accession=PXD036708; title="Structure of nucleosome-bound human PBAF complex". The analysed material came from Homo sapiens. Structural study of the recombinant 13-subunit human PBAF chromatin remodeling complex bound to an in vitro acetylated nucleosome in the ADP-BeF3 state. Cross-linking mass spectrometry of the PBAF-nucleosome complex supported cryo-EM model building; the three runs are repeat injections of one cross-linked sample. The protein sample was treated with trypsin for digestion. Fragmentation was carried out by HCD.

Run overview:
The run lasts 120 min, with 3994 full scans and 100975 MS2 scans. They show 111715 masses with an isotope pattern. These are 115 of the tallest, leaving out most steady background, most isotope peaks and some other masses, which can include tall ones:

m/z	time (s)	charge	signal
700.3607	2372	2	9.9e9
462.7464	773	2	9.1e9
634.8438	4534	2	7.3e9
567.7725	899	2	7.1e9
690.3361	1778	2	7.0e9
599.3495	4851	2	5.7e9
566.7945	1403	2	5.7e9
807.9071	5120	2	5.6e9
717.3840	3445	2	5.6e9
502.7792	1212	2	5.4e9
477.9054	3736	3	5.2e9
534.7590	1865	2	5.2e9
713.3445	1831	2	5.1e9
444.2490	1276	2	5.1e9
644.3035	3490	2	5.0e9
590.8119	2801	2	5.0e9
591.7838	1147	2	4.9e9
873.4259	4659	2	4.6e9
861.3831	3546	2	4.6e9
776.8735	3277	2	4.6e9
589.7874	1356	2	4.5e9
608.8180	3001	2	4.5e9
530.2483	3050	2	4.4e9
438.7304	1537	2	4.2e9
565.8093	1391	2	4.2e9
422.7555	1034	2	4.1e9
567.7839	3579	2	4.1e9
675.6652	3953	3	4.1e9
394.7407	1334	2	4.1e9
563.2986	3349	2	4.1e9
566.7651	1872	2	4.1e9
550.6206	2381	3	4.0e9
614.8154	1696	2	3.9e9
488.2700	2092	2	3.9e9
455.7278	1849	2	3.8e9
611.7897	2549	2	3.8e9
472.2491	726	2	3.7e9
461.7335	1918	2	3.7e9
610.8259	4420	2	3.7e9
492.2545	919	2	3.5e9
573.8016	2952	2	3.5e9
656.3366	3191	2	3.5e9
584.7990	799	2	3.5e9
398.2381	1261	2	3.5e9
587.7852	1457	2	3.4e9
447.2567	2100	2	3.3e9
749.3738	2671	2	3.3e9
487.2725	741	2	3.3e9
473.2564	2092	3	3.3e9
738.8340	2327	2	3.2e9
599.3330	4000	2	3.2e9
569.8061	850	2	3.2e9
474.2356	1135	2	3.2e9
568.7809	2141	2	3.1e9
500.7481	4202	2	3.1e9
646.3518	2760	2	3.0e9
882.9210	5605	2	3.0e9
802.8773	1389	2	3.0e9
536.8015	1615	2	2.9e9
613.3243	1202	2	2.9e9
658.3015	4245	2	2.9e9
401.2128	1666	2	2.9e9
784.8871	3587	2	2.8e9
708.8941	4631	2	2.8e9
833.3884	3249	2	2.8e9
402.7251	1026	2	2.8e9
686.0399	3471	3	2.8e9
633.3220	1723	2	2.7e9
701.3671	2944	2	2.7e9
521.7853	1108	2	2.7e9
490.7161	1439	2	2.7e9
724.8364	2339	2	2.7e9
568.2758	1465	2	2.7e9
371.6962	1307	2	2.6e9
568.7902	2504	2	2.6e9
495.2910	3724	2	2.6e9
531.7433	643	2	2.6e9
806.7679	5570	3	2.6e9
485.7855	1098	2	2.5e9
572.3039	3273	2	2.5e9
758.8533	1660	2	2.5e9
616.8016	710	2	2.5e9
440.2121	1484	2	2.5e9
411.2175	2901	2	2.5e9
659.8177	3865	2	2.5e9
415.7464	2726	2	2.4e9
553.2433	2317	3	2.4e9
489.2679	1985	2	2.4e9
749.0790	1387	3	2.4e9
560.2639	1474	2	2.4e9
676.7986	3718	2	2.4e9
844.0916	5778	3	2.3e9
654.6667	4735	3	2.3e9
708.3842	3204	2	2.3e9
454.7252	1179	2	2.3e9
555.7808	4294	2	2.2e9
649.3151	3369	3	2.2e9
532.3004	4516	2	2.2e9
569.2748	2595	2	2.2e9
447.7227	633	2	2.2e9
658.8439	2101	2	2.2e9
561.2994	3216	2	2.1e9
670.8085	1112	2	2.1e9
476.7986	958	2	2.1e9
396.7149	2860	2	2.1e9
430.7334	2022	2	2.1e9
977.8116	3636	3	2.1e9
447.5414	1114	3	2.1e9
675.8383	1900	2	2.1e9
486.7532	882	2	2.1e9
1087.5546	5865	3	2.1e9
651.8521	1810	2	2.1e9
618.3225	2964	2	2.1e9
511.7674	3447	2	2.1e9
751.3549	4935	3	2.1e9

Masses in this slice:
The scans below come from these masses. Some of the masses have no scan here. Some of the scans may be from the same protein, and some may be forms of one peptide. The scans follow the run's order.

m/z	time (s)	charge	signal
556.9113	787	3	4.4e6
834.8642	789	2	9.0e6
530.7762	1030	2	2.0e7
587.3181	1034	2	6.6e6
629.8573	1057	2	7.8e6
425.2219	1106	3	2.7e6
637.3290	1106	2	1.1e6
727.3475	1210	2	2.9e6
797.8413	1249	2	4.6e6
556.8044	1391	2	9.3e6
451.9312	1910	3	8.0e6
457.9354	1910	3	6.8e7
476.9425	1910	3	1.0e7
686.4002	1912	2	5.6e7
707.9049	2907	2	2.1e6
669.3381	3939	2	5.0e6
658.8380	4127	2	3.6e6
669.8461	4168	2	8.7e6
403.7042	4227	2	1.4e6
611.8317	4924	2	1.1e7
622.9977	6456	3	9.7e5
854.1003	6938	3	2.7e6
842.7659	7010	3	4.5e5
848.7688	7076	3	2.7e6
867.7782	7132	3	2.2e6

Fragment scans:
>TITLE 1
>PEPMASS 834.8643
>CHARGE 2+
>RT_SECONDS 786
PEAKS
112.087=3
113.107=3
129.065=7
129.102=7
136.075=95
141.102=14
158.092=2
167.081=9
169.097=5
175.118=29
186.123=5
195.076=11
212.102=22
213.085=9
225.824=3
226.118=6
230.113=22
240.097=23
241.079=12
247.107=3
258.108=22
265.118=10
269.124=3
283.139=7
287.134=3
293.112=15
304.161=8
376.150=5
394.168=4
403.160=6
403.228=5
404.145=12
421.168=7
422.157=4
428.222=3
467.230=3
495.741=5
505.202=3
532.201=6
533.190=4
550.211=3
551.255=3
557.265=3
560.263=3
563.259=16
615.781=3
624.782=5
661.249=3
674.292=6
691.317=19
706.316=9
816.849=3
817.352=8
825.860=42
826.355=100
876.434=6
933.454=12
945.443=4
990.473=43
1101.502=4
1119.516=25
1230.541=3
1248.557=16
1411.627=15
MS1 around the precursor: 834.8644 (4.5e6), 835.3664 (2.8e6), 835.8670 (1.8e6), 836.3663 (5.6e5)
Rank 1: QEYEEGGK(cam)QC(cam)VER
Chance of being right: 0.90
Identified fragments: [(112.09, "immonium R-NH3"), (136.08, "immonium Y"), (158.09, "y1-NH3"), (175.12, "y1"), (230.11, "a2"), (240.10, "b2-H2O"), (241.08, "b2-NH3"), (258.11, "b2"), (265.12, "internal-EY-CO"), (287.13, "y2-NH3"), (293.11, "internal-EY"), (304.16, "y2"), (403.16, "b3-H2O"), (403.23, "y3"), (404.15, "b3-NH3"), (421.17, "b3"), (422.16, "internal-EYE"), (428.22, "internal-GGK(cam)Q"), (467.23, "y7++"), (495.74, "y8++"), (532.20, "b4-H2O"), (533.19, "b4-NH3"), (550.21, "b4"), (551.26, "y9-H2O++"), (560.26, "y9++"), (563.26, "y4"), (615.78, "y10-H2O++"), (624.78, "y10++"), (661.25, "b5-H2O"), (674.29, "y5-NH3"), (691.32, "y5"), (706.32, "y11++"), (825.86, "prec-H2O++"), (826.36, "prec-NH3++"), (876.43, "y6"), (933.45, "y7"), (990.47, "y8"), (1101.50, "y9-H2O"), (1119.52, "y9"), (1230.54, "y10-H2O"), (1248.56, "y10"), (1411.63, "y11")]

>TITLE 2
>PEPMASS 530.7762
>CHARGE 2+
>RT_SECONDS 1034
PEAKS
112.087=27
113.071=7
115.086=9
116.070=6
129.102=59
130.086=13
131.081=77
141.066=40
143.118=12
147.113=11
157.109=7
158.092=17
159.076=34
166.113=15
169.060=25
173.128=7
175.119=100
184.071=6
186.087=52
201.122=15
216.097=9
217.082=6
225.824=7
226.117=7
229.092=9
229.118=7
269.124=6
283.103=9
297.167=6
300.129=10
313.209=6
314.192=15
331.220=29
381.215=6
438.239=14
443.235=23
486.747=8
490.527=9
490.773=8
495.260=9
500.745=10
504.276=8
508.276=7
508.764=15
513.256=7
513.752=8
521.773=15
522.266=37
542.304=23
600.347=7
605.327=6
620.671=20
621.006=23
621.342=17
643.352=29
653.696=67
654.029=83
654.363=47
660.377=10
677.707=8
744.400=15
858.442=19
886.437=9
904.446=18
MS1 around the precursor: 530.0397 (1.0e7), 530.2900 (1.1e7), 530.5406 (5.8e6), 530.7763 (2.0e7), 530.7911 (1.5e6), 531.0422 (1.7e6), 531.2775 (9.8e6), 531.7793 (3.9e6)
Rank 1: ANNTTVERR
Chance of being right: 0.99
Identified fragments: [(112.09, "immonium R-NH3"), (157.11, "y1-H2O"), (158.09, "a2"), (169.06, "b2-NH3"), (175.12, "y1"), (186.09, "b2"), (283.10, "b3-NH3"), (300.13, "b3"), (313.21, "y2-H2O"), (314.19, "y2-NH3"), (331.22, "y2"), (381.22, "y6++"), (438.24, "y7++"), (443.24, "y3-NH3"), (486.75, "y8-NH3++"), (495.26, "y8++"), (521.77, "prec-H2O++"), (522.27, "prec-NH3++"), (542.30, "y4-NH3"), (643.35, "y5-NH3"), (660.38, "y5"), (744.40, "y6-NH3"), (858.44, "y7-NH3"), (886.44, "b8")]

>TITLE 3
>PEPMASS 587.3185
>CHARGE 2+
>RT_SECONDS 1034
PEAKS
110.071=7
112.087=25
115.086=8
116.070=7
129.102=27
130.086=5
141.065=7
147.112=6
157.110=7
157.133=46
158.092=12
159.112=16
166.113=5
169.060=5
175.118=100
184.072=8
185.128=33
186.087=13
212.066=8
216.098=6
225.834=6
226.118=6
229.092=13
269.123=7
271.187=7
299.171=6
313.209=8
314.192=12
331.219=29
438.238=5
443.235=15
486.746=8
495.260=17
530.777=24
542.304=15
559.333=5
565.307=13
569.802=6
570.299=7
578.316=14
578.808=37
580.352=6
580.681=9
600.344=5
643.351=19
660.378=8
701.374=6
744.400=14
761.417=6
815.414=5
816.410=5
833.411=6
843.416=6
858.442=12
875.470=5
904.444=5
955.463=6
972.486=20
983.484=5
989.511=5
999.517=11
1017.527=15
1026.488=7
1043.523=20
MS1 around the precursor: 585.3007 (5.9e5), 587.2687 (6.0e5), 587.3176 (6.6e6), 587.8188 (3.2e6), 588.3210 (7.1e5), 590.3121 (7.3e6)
Relative to scan 2, this peptide measures about 113.08 Da heavier. Recurring here: that scan's y1, y2, y5, y7++ and y8++. Moved by the same mass: scan 2's b2 to 299.17 (b3 here), b8 to 999.52 (b9 here).
Rank 1: IANNTTVERR
Chance of being right: 0.99
Identified fragments: [(112.09, "immonium R-NH3"), (157.11, "y1-H2O"), (157.13, "a2"), (158.09, "y1-NH3"), (175.12, "y1"), (185.13, "b2"), (186.09, "internal-AN"), (216.10, "internal-NT"), (229.09, "internal-NN"), (299.17, "b3"), (313.21, "y2-H2O"), (314.19, "y2-NH3"), (331.22, "y2"), (438.24, "y7++"), (443.24, "y3-NH3"), (486.75, "y8-NH3++"), (495.26, "y8++"), (530.78, "y9++"), (542.30, "y4-NH3"), (559.33, "y4"), (578.32, "prec-H2O++"), (578.81, "prec-NH3++"), (643.35, "y5-NH3"), (660.38, "y5"), (744.40, "y6-NH3"), (761.42, "y6"), (843.42, "b8"), (858.44, "y7-NH3"), (875.47, "y7"), (972.49, "y8-NH3"), (989.51, "y8"), (999.52, "b9"), (1043.52, "y9-NH3")]

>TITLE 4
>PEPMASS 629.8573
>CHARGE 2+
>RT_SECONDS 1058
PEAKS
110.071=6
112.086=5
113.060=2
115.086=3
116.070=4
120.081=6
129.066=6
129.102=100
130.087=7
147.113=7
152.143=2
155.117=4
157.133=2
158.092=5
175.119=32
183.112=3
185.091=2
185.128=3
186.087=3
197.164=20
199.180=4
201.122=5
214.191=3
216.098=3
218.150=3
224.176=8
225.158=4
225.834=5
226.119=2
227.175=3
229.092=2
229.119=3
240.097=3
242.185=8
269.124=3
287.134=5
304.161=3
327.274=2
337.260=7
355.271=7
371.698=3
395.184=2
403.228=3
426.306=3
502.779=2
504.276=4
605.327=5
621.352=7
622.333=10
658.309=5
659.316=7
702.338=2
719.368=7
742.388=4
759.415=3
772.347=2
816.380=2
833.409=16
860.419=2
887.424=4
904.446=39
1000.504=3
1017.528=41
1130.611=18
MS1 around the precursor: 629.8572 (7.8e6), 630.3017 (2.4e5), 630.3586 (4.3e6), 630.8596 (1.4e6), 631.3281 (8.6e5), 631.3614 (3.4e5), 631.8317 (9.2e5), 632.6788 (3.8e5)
Rank 1: KLIANNTTVER
Chance of being right: 0.99
Identified fragments: [(112.09, "immonium R-NH3"), (157.13, "internal-IA-CO"), (158.09, "y1-NH3"), (175.12, "y1"), (183.11, "internal-TV-H2O"), (185.13, "internal-IA"), (186.09, "internal-AN"), (199.18, "internal-LI-CO"), (201.12, "internal-TV"), (214.19, "a2"), (216.10, "internal-NT"), (224.18, "b2-H2O"), (225.16, "b2-NH3"), (227.18, "internal-LI"), (229.09, "internal-NN"), (229.12, "internal-VE"), (242.19, "b2"), (287.13, "y2-NH3"), (304.16, "y2"), (327.27, "a3"), (337.26, "b3-H2O"), (355.27, "b3"), (403.23, "y3"), (426.31, "b4"), (504.28, "y4"), (605.33, "y5"), (702.34, "y6-NH3"), (719.37, "y6"), (816.38, "y7-NH3"), (833.41, "y7"), (887.42, "y8-NH3"), (904.45, "y8"), (1000.50, "y9-NH3"), (1017.53, "y9"), (1130.61, "y10")]

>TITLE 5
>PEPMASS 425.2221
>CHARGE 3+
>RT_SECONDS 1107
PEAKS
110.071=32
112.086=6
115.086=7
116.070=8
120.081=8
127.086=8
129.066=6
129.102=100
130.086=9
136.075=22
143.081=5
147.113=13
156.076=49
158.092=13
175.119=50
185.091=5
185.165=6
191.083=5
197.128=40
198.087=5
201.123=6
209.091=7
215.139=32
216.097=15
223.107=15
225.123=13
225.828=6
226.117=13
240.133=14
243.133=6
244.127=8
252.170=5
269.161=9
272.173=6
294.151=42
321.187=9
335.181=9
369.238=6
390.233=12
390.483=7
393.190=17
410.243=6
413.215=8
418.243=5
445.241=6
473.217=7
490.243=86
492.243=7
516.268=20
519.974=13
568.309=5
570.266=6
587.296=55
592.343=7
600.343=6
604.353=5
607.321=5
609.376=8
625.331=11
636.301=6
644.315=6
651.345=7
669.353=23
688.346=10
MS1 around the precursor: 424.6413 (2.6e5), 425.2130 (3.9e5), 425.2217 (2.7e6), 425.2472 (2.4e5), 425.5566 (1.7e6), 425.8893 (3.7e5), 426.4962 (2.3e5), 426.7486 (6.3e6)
Rank 1: ELSQKTPPSMR
Chance of being right: 0.99
Identified fragments: [(112.09, "immonium R-NH3"), (158.09, "y1-NH3"), (175.12, "y1"), (185.09, "internal-PS"), (198.09, "internal-SQ-H2O"), (201.12, "internal-LS"), (215.14, "a2"), (216.10, "internal-SQ"), (225.12, "b2-H2O"), (243.13, "b2"), (294.15, "y5++"), (335.18, "b6-H2O++"), (393.19, "y3"), (445.24, "internal-SQKT"), (473.22, "y4-NH3"), (490.24, "y4"), (516.27, "y9++"), (568.31, "b5-H2O"), (570.27, "y5-NH3"), (587.30, "y5"), (669.35, "b6-H2O"), (688.35, "y6")]

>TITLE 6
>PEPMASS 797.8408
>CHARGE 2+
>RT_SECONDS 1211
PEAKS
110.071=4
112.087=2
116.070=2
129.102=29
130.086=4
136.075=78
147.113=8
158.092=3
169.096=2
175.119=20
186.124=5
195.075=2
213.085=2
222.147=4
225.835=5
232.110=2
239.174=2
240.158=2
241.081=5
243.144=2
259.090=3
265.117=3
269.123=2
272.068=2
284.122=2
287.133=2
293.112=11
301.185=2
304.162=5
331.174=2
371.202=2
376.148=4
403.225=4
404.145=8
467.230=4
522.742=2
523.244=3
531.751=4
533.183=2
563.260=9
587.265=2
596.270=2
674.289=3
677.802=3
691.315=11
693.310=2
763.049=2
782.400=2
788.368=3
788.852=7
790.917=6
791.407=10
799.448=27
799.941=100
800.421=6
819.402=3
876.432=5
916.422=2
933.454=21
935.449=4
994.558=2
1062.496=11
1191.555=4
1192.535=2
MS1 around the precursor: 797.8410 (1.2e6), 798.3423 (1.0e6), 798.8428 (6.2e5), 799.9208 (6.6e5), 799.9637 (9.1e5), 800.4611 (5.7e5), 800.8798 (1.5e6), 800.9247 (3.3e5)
Compared with scan 1, this peptide measures about 74.05 Da lighter. Shared peaks include scan 1's y1, y2, y3, y4 and y5.
Rank 1: (pyro)-QEYEEGGKQC(cam)VER
Chance of being right: 0.99
Identified fragments: [(112.09, "immonium R-NH3"), (136.08, "immonium Y"), (158.09, "y1-NH3"), (175.12, "y1"), (186.12, "internal-GK"), (213.09, "a2"), (241.08, "b2"), (243.14, "internal-GGK"), (259.09, "internal-EE"), (265.12, "internal-EY-CO"), (287.13, "y2-NH3"), (293.11, "internal-EY"), (304.16, "y2"), (371.20, "internal-GGKQ"), (376.15, "a3"), (403.23, "y3"), (404.15, "b3"), (467.23, "y8++"), (522.74, "y9-H2O++"), (523.24, "y9-NH3++"), (531.75, "y9++"), (533.18, "b4"), (563.26, "y4"), (587.27, "y10-H2O++"), (596.27, "y10++"), (674.29, "y5-NH3"), (677.80, "y11++"), (691.32, "y5"), (819.40, "y6"), (876.43, "y7"), (916.42, "y8-NH3"), (933.45, "y8"), (1062.50, "y9")]

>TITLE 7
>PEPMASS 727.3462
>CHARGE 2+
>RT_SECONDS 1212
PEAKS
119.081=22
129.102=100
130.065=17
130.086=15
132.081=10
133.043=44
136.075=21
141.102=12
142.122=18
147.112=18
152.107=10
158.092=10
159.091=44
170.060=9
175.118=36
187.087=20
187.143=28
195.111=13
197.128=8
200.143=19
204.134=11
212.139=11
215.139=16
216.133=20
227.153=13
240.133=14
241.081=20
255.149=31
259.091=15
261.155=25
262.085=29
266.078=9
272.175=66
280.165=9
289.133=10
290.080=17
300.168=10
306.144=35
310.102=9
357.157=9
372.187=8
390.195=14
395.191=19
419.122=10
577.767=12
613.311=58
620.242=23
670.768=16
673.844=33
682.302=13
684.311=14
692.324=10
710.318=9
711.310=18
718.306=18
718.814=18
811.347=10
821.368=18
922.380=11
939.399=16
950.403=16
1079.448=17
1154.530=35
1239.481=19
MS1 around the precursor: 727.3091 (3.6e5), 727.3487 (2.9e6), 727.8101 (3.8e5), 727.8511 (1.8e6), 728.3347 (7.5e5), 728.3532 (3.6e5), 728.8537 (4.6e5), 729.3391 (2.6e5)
Rank 1: WISKQEYEEGGK
Chance of being right: 0.99
Identified fragments: [(129.10, "y1-H2O"), (130.09, "y1-NH3"), (136.08, "immonium Y"), (147.11, "y1"), (159.09, "immonium W"), (204.13, "y2"), (261.16, "y3"), (272.18, "a2"), (300.17, "b2"), (372.19, "y4-H2O"), (390.20, "y4"), (577.77, "y10++"), (682.30, "y6"), (811.35, "y7"), (922.38, "y8-NH3"), (939.40, "y8"), (1154.53, "y10")]

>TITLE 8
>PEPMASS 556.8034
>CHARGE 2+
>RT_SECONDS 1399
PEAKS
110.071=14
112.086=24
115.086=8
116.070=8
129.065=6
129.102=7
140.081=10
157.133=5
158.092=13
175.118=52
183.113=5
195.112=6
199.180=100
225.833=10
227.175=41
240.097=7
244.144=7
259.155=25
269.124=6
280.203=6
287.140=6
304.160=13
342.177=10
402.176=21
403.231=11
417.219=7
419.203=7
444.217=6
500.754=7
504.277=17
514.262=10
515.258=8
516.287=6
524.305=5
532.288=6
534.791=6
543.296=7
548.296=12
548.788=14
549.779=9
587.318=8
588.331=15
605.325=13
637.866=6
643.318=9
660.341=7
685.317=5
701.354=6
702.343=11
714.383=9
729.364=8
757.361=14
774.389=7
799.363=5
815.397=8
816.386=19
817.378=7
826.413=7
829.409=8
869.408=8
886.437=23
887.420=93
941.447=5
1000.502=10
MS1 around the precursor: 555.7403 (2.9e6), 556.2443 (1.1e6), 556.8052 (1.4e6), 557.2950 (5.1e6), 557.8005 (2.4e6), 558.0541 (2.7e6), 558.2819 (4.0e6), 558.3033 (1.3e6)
Compared with scan 4, the neutral mass is about 146.11 Da lighter. Shared peaks include that scan's y1, y2, y3 and y4.
Rank 1: LIANNT(-h2o)TVER
Chance of being right: 0.60
Identified fragments: [(112.09, "immonium R-NH3"), (158.09, "y1-NH3"), (175.12, "y1"), (199.18, "a2"), (227.18, "b2"), (280.20, "b3-H2O"), (304.16, "y2"), (342.18, "y6-H2O++"), (403.23, "y3"), (504.28, "y4"), (548.30, "prec-NH3++"), (587.32, "y5"), (701.35, "y6"), (815.40, "y7"), (869.41, "y8-NH3"), (886.44, "y8")]

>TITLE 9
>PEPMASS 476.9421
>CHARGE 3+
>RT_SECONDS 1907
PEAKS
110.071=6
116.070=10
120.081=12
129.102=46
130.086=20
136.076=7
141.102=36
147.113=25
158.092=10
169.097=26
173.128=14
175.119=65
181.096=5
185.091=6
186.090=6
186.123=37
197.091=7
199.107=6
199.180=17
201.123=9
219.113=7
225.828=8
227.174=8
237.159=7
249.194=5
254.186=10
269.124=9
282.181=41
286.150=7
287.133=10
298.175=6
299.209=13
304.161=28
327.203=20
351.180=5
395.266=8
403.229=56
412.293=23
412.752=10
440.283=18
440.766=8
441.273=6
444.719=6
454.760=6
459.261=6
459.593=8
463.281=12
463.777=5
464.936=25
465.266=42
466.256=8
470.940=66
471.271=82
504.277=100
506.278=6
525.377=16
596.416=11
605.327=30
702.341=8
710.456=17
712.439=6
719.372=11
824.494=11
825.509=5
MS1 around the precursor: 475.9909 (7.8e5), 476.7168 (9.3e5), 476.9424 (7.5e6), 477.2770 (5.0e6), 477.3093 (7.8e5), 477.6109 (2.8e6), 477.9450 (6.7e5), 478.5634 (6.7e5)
Rank 1: LK(cam)LIANNTTVER
Chance of being right: 0.45
Alternatives: (cam)-LKLIANNTTVER (prob. 0.30)
Identified fragments for the first candidate: [(141.10, "b2-H2O++"), (158.09, "y1-NH3"), (173.13, "internal-TV-CO"), (175.12, "y1"), (186.09, "internal-AN"), (199.18, "internal-LI-CO"), (201.12, "internal-TV"), (227.17, "internal-LI"), (254.19, "b4-H2O++"), (282.18, "b2-NH3"), (286.15, "y2-H2O"), (287.13, "y2-NH3"), (299.21, "b2"), (304.16, "y2"), (351.18, "y6-H2O++"), (395.27, "b3-NH3"), (403.23, "y3"), (412.29, "b3"), (412.75, "b7++"), (454.76, "b8-NH3++"), (463.28, "b8++"), (470.94, "prec-H2O+++"), (471.27, "prec-NH3+++"), (504.28, "y4"), (525.38, "b4"), (596.42, "b5"), (605.33, "y5"), (702.34, "y6-NH3"), (710.46, "b6"), (719.37, "y6"), (824.49, "b7")]

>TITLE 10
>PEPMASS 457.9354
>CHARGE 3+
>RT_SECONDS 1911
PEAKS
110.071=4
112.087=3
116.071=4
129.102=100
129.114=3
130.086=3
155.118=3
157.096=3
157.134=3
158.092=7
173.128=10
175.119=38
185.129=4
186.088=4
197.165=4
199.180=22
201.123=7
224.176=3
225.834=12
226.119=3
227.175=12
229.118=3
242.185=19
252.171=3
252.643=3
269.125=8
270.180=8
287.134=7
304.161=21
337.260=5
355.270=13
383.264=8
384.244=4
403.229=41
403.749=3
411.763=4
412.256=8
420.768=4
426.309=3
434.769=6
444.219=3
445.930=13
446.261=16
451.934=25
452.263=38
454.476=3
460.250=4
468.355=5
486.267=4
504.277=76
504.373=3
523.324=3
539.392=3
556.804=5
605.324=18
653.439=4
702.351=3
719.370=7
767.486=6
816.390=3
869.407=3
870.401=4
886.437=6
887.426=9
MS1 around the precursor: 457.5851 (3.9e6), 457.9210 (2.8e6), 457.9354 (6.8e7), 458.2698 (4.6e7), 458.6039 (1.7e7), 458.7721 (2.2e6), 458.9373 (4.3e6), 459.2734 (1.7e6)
Relative to scan 4, this peptide measures about 113.08 Da heavier. Shared peaks include scan 4's y1, y2, y3, y4, y5 and y6. Shifted by that mass: scan 4's b2 to 355.27 (b3 here), b3 to 468.36 (b4 here), b4 to 539.39 (b5 here).
Rank 1: LKLIANNTTVER
Chance of being right: 0.98
Identified fragments: [(112.09, "immonium R-NH3"), (129.11, "immonium R"), (157.13, "internal-IA-CO"), (158.09, "y1-NH3"), (173.13, "internal-TV-CO"), (175.12, "y1"), (185.13, "internal-IA"), (186.09, "internal-AN"), (199.18, "internal-LI-CO"), (201.12, "internal-TV"), (224.18, "b2-H2O"), (227.18, "internal-LI"), (229.12, "internal-VE"), (242.19, "b2"), (252.64, "y4++"), (287.13, "y2-NH3"), (304.16, "y2"), (337.26, "b3-H2O"), (355.27, "b3"), (384.24, "b7++"), (403.23, "y3"), (412.26, "internal-LIAN"), (426.31, "internal-KLIA"), (434.77, "b8++"), (444.22, "y8-NH3++"), (451.93, "prec-H2O+++"), (452.26, "prec-NH3+++"), (468.36, "b4"), (486.27, "y4-H2O"), (504.28, "y4"), (539.39, "b5"), (556.80, "y10-H2O++"), (605.32, "y5"), (653.44, "b6"), (702.35, "y6-NH3"), (719.37, "y6"), (767.49, "b7"), (816.39, "y7-NH3"), (886.44, "y8-H2O"), (887.43, "y8-NH3")]

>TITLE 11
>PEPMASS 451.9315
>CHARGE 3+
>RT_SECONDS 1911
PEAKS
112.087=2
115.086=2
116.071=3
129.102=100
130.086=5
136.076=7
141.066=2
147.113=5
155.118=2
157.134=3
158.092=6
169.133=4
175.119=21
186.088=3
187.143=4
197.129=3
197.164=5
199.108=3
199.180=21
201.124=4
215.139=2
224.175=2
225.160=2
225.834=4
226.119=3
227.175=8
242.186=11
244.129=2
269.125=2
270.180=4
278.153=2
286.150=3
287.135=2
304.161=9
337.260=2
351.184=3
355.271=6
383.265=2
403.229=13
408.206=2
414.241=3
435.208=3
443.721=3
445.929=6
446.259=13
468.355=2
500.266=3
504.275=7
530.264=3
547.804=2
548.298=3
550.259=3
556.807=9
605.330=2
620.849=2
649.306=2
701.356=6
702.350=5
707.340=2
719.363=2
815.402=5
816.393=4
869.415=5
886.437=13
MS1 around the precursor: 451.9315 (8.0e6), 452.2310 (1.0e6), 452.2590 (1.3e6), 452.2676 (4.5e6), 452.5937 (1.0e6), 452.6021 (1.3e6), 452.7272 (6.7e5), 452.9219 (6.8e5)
Rank 1: unassigned

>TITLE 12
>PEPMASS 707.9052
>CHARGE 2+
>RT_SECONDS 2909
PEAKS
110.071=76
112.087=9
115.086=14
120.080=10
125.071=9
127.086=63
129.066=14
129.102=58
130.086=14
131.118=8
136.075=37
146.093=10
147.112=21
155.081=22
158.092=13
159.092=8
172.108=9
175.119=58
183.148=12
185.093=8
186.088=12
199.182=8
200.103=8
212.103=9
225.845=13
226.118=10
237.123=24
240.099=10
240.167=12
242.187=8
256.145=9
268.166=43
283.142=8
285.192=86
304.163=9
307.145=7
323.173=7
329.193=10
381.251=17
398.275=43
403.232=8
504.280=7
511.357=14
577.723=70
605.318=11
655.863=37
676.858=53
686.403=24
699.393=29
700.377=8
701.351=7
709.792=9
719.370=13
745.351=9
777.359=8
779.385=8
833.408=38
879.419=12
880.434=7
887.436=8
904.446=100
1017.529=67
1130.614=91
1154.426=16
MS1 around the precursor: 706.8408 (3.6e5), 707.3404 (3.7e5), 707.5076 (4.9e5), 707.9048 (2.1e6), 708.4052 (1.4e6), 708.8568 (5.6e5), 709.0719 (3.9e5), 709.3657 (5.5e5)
Relative to scan 10, this peptide measures about 43.01 Da heavier. Recurring here: scan 10's y1, y2, y3, y4, y5 and y6. Moved by the same mass: scan 10's b2 to 285.19, b3 to 398.28, b4 to 511.36.
Rank 1: (carb)-LKLIANNTTVER
Chance of being right: 0.80
Alternatives: LK(carb)LIANNTTVER (prob. 0.05)
Identified fragments for the first candidate: [(112.09, "immonium R-NH3"), (129.10, "a1"), (158.09, "y1-NH3"), (175.12, "y1"), (186.09, "internal-AN"), (242.19, "internal-KL"), (268.17, "b2-NH3"), (285.19, "b2"), (304.16, "y2"), (381.25, "b3-NH3"), (398.28, "b3"), (403.23, "y3"), (504.28, "y4"), (511.36, "b4"), (605.32, "y5"), (699.39, "prec-NH3++"), (701.35, "y6-H2O"), (719.37, "y6"), (833.41, "y7"), (904.45, "y8"), (1017.53, "y9"), (1130.61, "y10")]

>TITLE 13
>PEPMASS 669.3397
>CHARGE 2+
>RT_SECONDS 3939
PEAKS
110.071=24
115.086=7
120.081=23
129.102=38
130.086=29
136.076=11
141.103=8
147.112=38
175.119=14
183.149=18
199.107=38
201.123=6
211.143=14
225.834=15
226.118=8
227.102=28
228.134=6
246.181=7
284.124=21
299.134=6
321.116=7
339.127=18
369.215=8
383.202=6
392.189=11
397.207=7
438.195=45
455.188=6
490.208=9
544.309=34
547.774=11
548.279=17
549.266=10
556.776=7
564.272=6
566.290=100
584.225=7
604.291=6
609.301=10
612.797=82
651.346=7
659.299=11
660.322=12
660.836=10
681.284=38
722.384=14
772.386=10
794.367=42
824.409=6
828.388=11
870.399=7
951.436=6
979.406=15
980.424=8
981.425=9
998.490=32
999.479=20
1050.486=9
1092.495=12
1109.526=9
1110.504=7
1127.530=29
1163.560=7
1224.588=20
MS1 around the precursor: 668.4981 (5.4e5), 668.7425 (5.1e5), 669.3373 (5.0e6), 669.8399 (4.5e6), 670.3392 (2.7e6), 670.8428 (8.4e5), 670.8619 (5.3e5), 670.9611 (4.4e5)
Rank 1: IPEGLFDPSNVK + a sodium ion in place of a proton (+21.982 Da) (site open)
Chance of being right: 0.90
Identified fragments: [(120.08, "immonium F"), (129.10, "y1-H2O"), (130.09, "y1-NH3"), (147.11, "y1"), (183.15, "a2"), (199.11, "internal-PE-CO"), (211.14, "b2"), (227.10, "internal-PE"), (246.18, "y2"), (284.12, "internal-PEG"), (299.13, "internal-PSN"), (369.22, "a4"), (397.21, "b4"), (455.19, "internal-GLFD(na)"), (544.31, "y5"), (564.27, "y10++"), (612.80, "y11++"), (681.28, "internal-PEGLFD(na)"), (794.37, "b7"), (828.39, "y7"), (998.49, "y9"), (1092.50, "b10"), (1109.53, "y10-H2O"), (1110.50, "y10-NH3"), (1127.53, "y10"), (1224.59, "y11")]

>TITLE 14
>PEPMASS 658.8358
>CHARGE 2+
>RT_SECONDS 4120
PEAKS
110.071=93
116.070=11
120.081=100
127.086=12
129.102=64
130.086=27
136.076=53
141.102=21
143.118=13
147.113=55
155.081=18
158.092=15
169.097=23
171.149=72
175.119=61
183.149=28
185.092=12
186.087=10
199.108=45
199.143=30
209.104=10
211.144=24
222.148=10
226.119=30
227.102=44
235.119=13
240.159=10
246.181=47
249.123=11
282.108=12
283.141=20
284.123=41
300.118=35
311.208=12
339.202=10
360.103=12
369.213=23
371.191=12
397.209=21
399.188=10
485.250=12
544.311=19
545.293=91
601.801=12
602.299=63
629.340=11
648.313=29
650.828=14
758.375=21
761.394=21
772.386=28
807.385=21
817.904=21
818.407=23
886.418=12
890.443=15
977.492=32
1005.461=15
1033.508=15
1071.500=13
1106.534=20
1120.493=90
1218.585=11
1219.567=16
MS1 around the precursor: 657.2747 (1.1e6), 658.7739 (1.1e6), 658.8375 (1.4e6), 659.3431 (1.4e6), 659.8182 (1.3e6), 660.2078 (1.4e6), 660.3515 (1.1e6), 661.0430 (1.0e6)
Relative to scan 13, this peptide measures about 21.01 Da lighter. Shared peaks include that scan's b2, b4, y1 and y2. Moved by the same mass, divided by the ion's charge: scan 13's b10 to 1071.50, y7 to 807.39, y9 to 977.49, y10 to 1106.53, y11++ to 602.30.
Rank 1: IPEGLFDPSN(deam)VK
Chance of being right: 0.98
Identified fragments: [(120.08, "immonium F"), (129.10, "y1-H2O"), (130.09, "y1-NH3"), (147.11, "y1"), (183.15, "a2"), (211.14, "b2"), (246.18, "y2"), (282.11, "internal-DPS-H2O"), (284.12, "internal-PEG"), (300.12, "internal-DPS"), (369.21, "a4"), (397.21, "b4"), (399.19, "internal-PSN(deam)V"), (545.29, "y5"), (602.30, "y11++"), (772.39, "b7"), (807.39, "y7"), (977.49, "y9"), (1071.50, "b10"), (1106.53, "y10")]

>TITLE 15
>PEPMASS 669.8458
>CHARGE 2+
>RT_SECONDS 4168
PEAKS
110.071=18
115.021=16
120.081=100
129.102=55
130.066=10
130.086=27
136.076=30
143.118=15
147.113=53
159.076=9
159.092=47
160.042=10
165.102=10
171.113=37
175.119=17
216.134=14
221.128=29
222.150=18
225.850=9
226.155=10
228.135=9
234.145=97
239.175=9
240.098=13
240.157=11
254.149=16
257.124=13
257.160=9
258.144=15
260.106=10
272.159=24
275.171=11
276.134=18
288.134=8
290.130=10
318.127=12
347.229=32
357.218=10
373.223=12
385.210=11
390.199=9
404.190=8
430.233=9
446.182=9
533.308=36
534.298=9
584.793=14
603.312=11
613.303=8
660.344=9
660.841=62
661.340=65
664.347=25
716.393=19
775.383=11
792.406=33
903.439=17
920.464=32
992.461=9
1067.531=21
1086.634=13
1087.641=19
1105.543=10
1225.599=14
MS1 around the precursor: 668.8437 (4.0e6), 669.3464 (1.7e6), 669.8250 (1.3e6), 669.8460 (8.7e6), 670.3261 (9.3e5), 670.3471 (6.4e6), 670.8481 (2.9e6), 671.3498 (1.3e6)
Rank 1: LGTFQQMWISK
Chance of being right: 0.99
Identified fragments: [(120.08, "immonium F"), (129.10, "y1-H2O"), (130.09, "y1-NH3"), (143.12, "a2"), (147.11, "y1"), (159.08, "internal-GT"), (159.09, "immonium W"), (171.11, "b2"), (216.13, "y2-H2O"), (234.15, "y2"), (254.15, "b3-H2O"), (257.12, "internal-QQ"), (260.11, "internal-QM"), (272.16, "b3"), (276.13, "internal-FQ"), (290.13, "internal-MW-CO"), (318.13, "internal-MW"), (347.23, "y3"), (404.19, "internal-FQQ"), (446.18, "internal-QMW"), (533.31, "y4"), (584.79, "y9++"), (613.30, "y10++"), (660.84, "prec-H2O++"), (661.34, "prec-H2O++ M+1"), (664.35, "y5"), (775.38, "y6-NH3"), (792.41, "y6"), (903.44, "y7-NH3"), (920.46, "y7"), (992.46, "b8"), (1067.53, "y8"), (1105.54, "b9"), (1225.60, "y10")]

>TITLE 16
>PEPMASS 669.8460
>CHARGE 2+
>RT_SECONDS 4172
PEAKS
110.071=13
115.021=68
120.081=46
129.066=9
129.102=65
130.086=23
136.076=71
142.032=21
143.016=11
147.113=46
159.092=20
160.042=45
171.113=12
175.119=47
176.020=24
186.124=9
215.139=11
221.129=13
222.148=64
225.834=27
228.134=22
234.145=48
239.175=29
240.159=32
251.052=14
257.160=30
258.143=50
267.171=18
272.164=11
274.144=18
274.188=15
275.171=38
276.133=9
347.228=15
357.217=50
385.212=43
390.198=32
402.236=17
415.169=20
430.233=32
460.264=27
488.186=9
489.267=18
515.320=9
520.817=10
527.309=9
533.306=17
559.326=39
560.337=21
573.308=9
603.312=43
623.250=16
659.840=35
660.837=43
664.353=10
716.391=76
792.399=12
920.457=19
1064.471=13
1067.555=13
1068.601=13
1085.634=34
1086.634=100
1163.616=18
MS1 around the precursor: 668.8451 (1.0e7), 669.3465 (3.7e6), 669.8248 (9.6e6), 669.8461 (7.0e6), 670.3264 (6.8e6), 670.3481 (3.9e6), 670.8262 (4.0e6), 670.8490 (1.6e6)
The same precursor as scan 15 and at about the same time. The peaks in common include that scan's y1, y2, y3, y4, y5, y6, y7 and y8.
Rank 1: LGTFQQMWISK
Chance of being right: 0.99
Identified fragments: [(120.08, "immonium F"), (129.10, "y1-H2O"), (130.09, "y1-NH3"), (147.11, "y1"), (159.09, "immonium W"), (171.11, "b2"), (234.15, "y2"), (272.16, "b3"), (347.23, "y3"), (533.31, "y4"), (660.84, "prec-H2O++"), (664.35, "y5"), (792.40, "y6"), (920.46, "y7"), (1067.56, "y8")]

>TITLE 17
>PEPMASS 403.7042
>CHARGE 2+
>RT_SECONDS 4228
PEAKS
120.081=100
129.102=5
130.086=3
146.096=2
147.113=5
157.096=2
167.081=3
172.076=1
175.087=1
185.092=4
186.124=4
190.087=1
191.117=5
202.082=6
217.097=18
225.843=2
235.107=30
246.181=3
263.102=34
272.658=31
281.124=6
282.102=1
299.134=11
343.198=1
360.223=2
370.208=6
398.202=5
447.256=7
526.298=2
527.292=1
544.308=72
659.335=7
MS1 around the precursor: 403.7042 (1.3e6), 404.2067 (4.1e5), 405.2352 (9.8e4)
Relative to scan 13, the neutral mass is about 531.27 Da lighter. Recurring here: scan 13's y1, y2 and y5. Moved by the same mass: that scan's b7 to 263.10 (b2 here).
Rank 1: FDPSNVK
Chance of being right: 0.99
Identified fragments: [(120.08, "immonium F"), (129.10, "y1-H2O"), (130.09, "y1-NH3"), (147.11, "y1"), (157.10, "internal-PS-CO"), (167.08, "internal-PS-H2O"), (185.09, "internal-PS"), (202.08, "internal-SN"), (235.11, "a2"), (246.18, "y2"), (263.10, "b2"), (272.66, "y5++"), (281.12, "internal-PSN-H2O"), (299.13, "internal-PSN"), (343.20, "y3-NH3"), (360.22, "y3"), (398.20, "internal-PSNV"), (447.26, "y4"), (526.30, "y5-H2O"), (544.31, "y5"), (659.34, "y6")]

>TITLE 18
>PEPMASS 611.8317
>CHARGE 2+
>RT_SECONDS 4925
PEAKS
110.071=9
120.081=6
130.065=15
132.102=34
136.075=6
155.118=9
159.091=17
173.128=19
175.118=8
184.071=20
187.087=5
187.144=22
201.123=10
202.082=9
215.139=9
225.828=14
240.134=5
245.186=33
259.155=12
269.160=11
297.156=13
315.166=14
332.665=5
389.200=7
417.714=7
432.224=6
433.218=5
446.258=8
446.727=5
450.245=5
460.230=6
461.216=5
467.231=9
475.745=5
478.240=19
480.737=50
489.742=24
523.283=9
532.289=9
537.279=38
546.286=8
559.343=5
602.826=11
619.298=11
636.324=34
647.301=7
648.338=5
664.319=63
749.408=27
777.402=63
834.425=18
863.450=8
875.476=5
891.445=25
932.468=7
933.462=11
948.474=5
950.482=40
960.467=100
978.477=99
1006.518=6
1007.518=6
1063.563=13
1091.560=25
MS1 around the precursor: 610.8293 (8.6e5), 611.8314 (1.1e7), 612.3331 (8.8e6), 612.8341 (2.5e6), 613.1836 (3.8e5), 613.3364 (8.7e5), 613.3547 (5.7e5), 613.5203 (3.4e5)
Rank 1: RFSSWIGGSIL
Chance of being right: 0.99
Identified fragments: [(120.08, "immonium F"), (132.10, "y1"), (159.09, "immonium W"), (173.13, "internal-SI-CO"), (184.07, "internal-GGS-H2O"), (201.12, "internal-SI"), (202.08, "internal-GGS"), (245.19, "y2"), (315.17, "internal-IGGS"), (332.67, "b5++"), (389.20, "b6++"), (417.71, "b7++"), (446.26, "y5"), (450.25, "a4"), (460.23, "b4-H2O"), (461.22, "b4-NH3"), (478.24, "b4"), (480.74, "b9-H2O++"), (489.74, "b9++"), (537.28, "b10-H2O++"), (546.29, "b10++"), (559.34, "y6"), (602.83, "prec-H2O++"), (636.32, "a5"), (664.32, "b5"), (749.41, "a6"), (777.40, "b6"), (834.43, "b7"), (863.45, "a8"), (891.45, "b8"), (950.48, "a9"), (960.47, "b9-H2O"), (978.48, "b9"), (1063.56, "a10"), (1091.56, "b10")]

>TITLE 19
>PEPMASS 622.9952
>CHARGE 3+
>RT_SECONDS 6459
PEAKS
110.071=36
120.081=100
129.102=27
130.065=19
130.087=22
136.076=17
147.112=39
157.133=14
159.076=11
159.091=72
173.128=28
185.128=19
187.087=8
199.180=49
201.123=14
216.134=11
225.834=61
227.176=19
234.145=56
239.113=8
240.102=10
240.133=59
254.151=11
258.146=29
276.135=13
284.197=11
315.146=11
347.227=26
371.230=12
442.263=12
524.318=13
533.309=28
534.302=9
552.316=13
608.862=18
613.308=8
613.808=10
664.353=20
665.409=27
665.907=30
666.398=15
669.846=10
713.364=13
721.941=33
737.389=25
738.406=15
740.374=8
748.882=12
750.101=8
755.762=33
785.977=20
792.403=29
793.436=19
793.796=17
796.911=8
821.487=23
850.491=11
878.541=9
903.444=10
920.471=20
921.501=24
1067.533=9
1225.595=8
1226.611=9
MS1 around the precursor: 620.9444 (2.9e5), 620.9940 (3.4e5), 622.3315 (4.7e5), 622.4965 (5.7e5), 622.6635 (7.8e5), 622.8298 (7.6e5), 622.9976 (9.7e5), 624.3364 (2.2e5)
Compared with scan 16, this peptide measures about 528.29 Da heavier. Recurring here: scan 16's y1, y2, y3, y4, y5, y6, y7 and y8.
Rank 1: GSILASLGTFQQMWISK
Chance of being right: 0.99
Identified fragments: [(120.08, "immonium F"), (129.10, "y1-H2O"), (130.09, "y1-NH3"), (147.11, "y1"), (157.13, "internal-LA-CO"), (159.08, "internal-AS"), (159.09, "immonium W"), (173.13, "internal-SI-CO"), (185.13, "internal-LA"), (199.18, "internal-IL-CO"), (201.12, "internal-SI"), (216.13, "y2-H2O"), (227.18, "internal-IL"), (234.15, "y2"), (240.13, "b3-H2O"), (258.15, "b3"), (276.14, "internal-FQ"), (347.23, "y3"), (371.23, "b4"), (442.26, "b5"), (533.31, "y4"), (613.31, "y10++"), (613.81, "y10++ M+1"), (664.35, "y5"), (669.85, "y11++"), (713.36, "y12++"), (740.37, "y13-NH3++"), (748.88, "y13++"), (792.40, "y6"), (796.91, "y14-NH3++"), (903.44, "y7-NH3"), (920.47, "y7"), (1067.53, "y8"), (1225.60, "y10")]

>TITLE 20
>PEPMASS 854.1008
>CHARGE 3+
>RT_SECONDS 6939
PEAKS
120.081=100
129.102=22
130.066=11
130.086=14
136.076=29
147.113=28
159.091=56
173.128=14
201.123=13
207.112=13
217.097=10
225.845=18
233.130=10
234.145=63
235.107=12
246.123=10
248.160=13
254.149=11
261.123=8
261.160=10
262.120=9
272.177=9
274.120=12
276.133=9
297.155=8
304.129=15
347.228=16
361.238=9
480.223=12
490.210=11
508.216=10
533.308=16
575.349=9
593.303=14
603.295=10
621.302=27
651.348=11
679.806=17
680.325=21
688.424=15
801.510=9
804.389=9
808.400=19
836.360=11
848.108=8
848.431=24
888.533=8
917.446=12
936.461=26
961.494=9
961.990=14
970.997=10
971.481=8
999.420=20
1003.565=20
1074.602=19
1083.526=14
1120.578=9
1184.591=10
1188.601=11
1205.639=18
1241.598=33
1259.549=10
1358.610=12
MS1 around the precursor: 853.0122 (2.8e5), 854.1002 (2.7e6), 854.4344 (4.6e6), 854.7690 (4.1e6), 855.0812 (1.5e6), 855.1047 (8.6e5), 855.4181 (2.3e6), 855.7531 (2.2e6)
Against scan 19, this peptide measures about 693.32 Da heavier. Recurring here: scan 19's y1, y2, y3 and y4.
Rank 1: FSSWIGGSILASLGTFQQM(ox)WISK
Chance of being right: 0.99
Identified fragments: [(120.08, "immonium F"), (129.10, "y1-H2O"), (130.09, "y1-NH3"), (147.11, "y1"), (159.09, "immonium W"), (173.13, "internal-SI-CO"), (201.12, "internal-SI"), (207.11, "a2"), (217.10, "b2-H2O"), (234.15, "y2"), (235.11, "b2"), (246.12, "internal-SW-CO"), (274.12, "internal-SW"), (276.13, "internal-FQ"), (304.13, "b3-H2O"), (347.23, "y3"), (480.22, "a4"), (490.21, "b4-H2O"), (508.22, "b4"), (533.31, "y4"), (603.30, "b5-H2O"), (621.30, "b5"), (808.40, "y6"), (848.43, "prec-NH3+++"), (917.45, "b9-H2O"), (936.46, "y7"), (961.49, "y18-H2O++"), (961.99, "y18-NH3++"), (1083.53, "y8"), (1120.58, "y9-CH4SO"), (1188.60, "b12-H2O"), (1241.60, "y10")]

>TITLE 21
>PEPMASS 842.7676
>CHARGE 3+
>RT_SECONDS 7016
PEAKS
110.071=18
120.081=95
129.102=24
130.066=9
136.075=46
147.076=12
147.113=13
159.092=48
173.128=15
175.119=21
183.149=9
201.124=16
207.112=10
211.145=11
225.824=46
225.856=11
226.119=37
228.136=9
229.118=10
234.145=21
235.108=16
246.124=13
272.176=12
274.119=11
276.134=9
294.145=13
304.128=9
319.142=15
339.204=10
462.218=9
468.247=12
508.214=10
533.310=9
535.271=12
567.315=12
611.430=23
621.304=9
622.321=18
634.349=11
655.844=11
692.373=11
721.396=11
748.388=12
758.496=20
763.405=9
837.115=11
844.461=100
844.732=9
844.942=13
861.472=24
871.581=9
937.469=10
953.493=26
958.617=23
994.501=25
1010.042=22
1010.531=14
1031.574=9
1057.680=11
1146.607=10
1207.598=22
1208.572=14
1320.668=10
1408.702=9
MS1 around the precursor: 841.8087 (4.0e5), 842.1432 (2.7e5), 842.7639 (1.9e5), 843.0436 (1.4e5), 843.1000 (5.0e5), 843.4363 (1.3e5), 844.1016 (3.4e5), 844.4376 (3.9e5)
Rank 1: FSSWIGGSILASLGT(-h2o)FQQMWISK
Chance of being right: 0.30
Identified fragments: [(120.08, "immonium F"), (129.10, "y1-H2O"), (147.11, "y1"), (159.09, "immonium W"), (207.11, "a2"), (228.14, "internal-IGG"), (234.15, "y2"), (235.11, "b2"), (294.15, "a3"), (304.13, "b3-H2O"), (508.21, "b4"), (533.31, "y4"), (621.30, "b5"), (953.49, "y18++"), (1010.04, "y19++"), (1146.61, "y21++"), (1207.60, "y10"), (1320.67, "y11")]

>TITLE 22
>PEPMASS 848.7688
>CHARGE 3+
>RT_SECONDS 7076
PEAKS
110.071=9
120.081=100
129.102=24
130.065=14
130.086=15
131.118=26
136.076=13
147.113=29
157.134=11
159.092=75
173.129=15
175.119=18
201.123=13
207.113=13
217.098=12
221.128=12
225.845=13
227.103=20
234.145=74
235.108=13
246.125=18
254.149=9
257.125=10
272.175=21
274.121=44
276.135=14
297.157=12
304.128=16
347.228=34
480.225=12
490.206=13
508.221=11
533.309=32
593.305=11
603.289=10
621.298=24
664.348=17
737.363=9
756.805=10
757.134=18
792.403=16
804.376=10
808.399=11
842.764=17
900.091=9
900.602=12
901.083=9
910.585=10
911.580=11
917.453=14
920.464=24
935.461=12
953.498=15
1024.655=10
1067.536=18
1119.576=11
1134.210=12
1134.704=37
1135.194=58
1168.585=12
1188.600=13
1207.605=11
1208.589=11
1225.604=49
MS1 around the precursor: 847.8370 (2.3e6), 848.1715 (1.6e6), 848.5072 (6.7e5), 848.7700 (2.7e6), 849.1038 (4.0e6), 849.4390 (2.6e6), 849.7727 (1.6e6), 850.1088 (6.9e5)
Compared with scan 20, the neutral mass is about 16.00 Da lighter. The peaks in common include that scan's b2, b4, b5, y1, y2, y3 and y4. Moved by the same mass: that scan's y6 to 792.40, y7 to 920.46, y8 to 1067.54, y10 to 1225.60.
Rank 1: FSSWIGGSILASLGTFQQMWISK
Chance of being right: 0.99
Identified fragments: [(120.08, "immonium F"), (129.10, "y1-H2O"), (130.09, "y1-NH3"), (147.11, "y1"), (159.09, "immonium W"), (173.13, "internal-SI-CO"), (201.12, "internal-SI"), (207.11, "a2"), (217.10, "b2-H2O"), (234.15, "y2"), (235.11, "b2"), (246.13, "internal-SW-CO"), (257.13, "internal-QQ"), (274.12, "internal-SW"), (276.14, "internal-FQ"), (304.13, "b3-H2O"), (347.23, "y3"), (480.23, "a4"), (490.21, "b4-H2O"), (508.22, "b4"), (533.31, "y4"), (593.31, "a5"), (603.29, "b5-H2O"), (621.30, "b5"), (664.35, "y5"), (792.40, "y6"), (842.76, "prec-H2O+++"), (917.45, "b9-H2O"), (920.46, "y7"), (935.46, "b9"), (953.50, "y18-H2O++"), (1067.54, "y8"), (1119.58, "b11"), (1168.59, "y9"), (1188.60, "b12-H2O"), (1225.60, "y10")]

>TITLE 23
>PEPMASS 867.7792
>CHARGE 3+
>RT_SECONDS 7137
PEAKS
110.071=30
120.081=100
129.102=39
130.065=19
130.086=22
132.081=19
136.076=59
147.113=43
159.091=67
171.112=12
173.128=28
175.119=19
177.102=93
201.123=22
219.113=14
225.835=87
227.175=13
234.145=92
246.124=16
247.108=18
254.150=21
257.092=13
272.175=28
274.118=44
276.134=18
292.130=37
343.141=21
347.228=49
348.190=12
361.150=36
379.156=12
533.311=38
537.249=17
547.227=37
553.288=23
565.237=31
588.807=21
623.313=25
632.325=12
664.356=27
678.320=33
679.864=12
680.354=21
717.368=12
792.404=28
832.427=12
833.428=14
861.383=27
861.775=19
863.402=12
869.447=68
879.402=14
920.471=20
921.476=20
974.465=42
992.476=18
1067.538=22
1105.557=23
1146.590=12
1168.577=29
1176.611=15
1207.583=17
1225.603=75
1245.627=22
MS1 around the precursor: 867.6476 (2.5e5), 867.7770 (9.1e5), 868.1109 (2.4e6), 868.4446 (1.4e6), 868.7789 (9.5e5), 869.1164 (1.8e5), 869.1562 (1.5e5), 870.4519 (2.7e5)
Rank 1: (cam)-FSSWIGGSILASLGTFQQMWISK
Chance of being right: 0.35
Identified fragments: [(120.08, "immonium F"), (129.10, "y1-H2O"), (130.09, "y1-NH3"), (147.11, "y1"), (159.09, "immonium W"), (171.11, "internal-IG"), (173.13, "internal-SI-CO"), (177.10, "a1"), (201.12, "internal-SI"), (227.18, "internal-IL"), (234.15, "y2"), (274.12, "b2-H2O"), (276.13, "internal-FQ"), (292.13, "b2"), (347.23, "y3"), (361.15, "b3-H2O"), (379.16, "b3"), (533.31, "y4"), (537.25, "a4"), (547.23, "b4-H2O"), (565.24, "b4"), (664.36, "y5"), (678.32, "b5"), (792.40, "y6"), (861.38, "b8-H2O"), (861.78, "prec-H2O+++"), (879.40, "b8"), (920.47, "y7"), (921.48, "y7 M+1"), (974.47, "b9-H2O"), (992.48, "b9"), (1067.54, "y8"), (1105.56, "b10"), (1146.59, "y21-H2O++"), (1168.58, "y9"), (1176.61, "b11"), (1207.58, "y10-H2O"), (1225.60, "y10"), (1245.63, "b12-H2O")]

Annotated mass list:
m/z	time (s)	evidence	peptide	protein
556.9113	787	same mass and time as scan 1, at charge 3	QEYEEGGK(cam)QC(cam)VER	ACTL6A (or a close relative)
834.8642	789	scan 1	QEYEEGGK(cam)QC(cam)VER	ACTL6A (or a close relative)
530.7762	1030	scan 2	ANNTTVERR	ACTL6A
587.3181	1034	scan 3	IANNTTVERR	ACTL6A
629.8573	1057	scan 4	KLIANNTTVER	ACTL6A
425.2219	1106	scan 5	ELSQKTPPSMR	ACTL6A (or a close relative)
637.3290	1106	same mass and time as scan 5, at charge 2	ELSQKTPPSMR	ACTL6A (or a close relative)
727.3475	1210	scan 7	WISKQEYEEGGK	ACTL6A (or a close relative)
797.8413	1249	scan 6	(pyro)-QEYEEGGKQC(cam)VER	ACTL6A (or a close relative)
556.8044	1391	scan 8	LIANNT(-h2o)TVER (uncertain)	ACTL6A, if the peptide is right
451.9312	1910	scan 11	not assigned	-
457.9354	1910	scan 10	LKLIANNTTVER	ACTL6A
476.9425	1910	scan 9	LK(cam)LIANNTTVER (only a guess)	ACTL6A, if the peptide is right
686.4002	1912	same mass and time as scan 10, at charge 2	LKLIANNTTVER	ACTL6A
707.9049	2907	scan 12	(carb)-LKLIANNTTVER (site uncertain)	ACTL6A
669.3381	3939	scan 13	IPEGLFDPSNVK plus a sodium ion in place of a proton (+21.982 Da), site not determined	ACTL6A (or a close relative)
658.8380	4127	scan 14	IPEGLFDPSN(deam)VK	ACTL6A (or a close relative)
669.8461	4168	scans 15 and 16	LGTFQQMWISK	ACTL6A (or a close relative)
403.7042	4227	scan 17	FDPSNVK	ACTL6A (or a close relative)
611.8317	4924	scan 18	RFSSWIGGSIL	ACTL6A
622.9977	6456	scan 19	GSILASLGTFQQMWISK	ACTL6A (or a close relative)
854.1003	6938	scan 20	FSSWIGGSILASLGTFQQM(ox)WISK	ACTL6A
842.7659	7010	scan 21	FSSWIGGSILASLGT(-h2o)FQQMWISK (only a guess)	ACTL6A, if the peptide is right
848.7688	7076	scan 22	FSSWIGGSILASLGTFQQMWISK	ACTL6A
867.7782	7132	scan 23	(cam)-FSSWIGGSILASLGTFQQMWISK (only a guess)	ACTL6A, if the peptide is right

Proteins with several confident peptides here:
- Scans 1, 2, 3, 4, 5, 6, 7, 10, 12, 13, 14, 15, 16, 17, 18, 19, 20 and 22: 13 peptides of Actin-like protein 6A (ACTL6A, O96019). These scans cover residues 304-315 and 367-426 of its 429 residues. 7 of the peptides could also come from a close relative. Scans 8, 9, 21 and 23 may belong here too.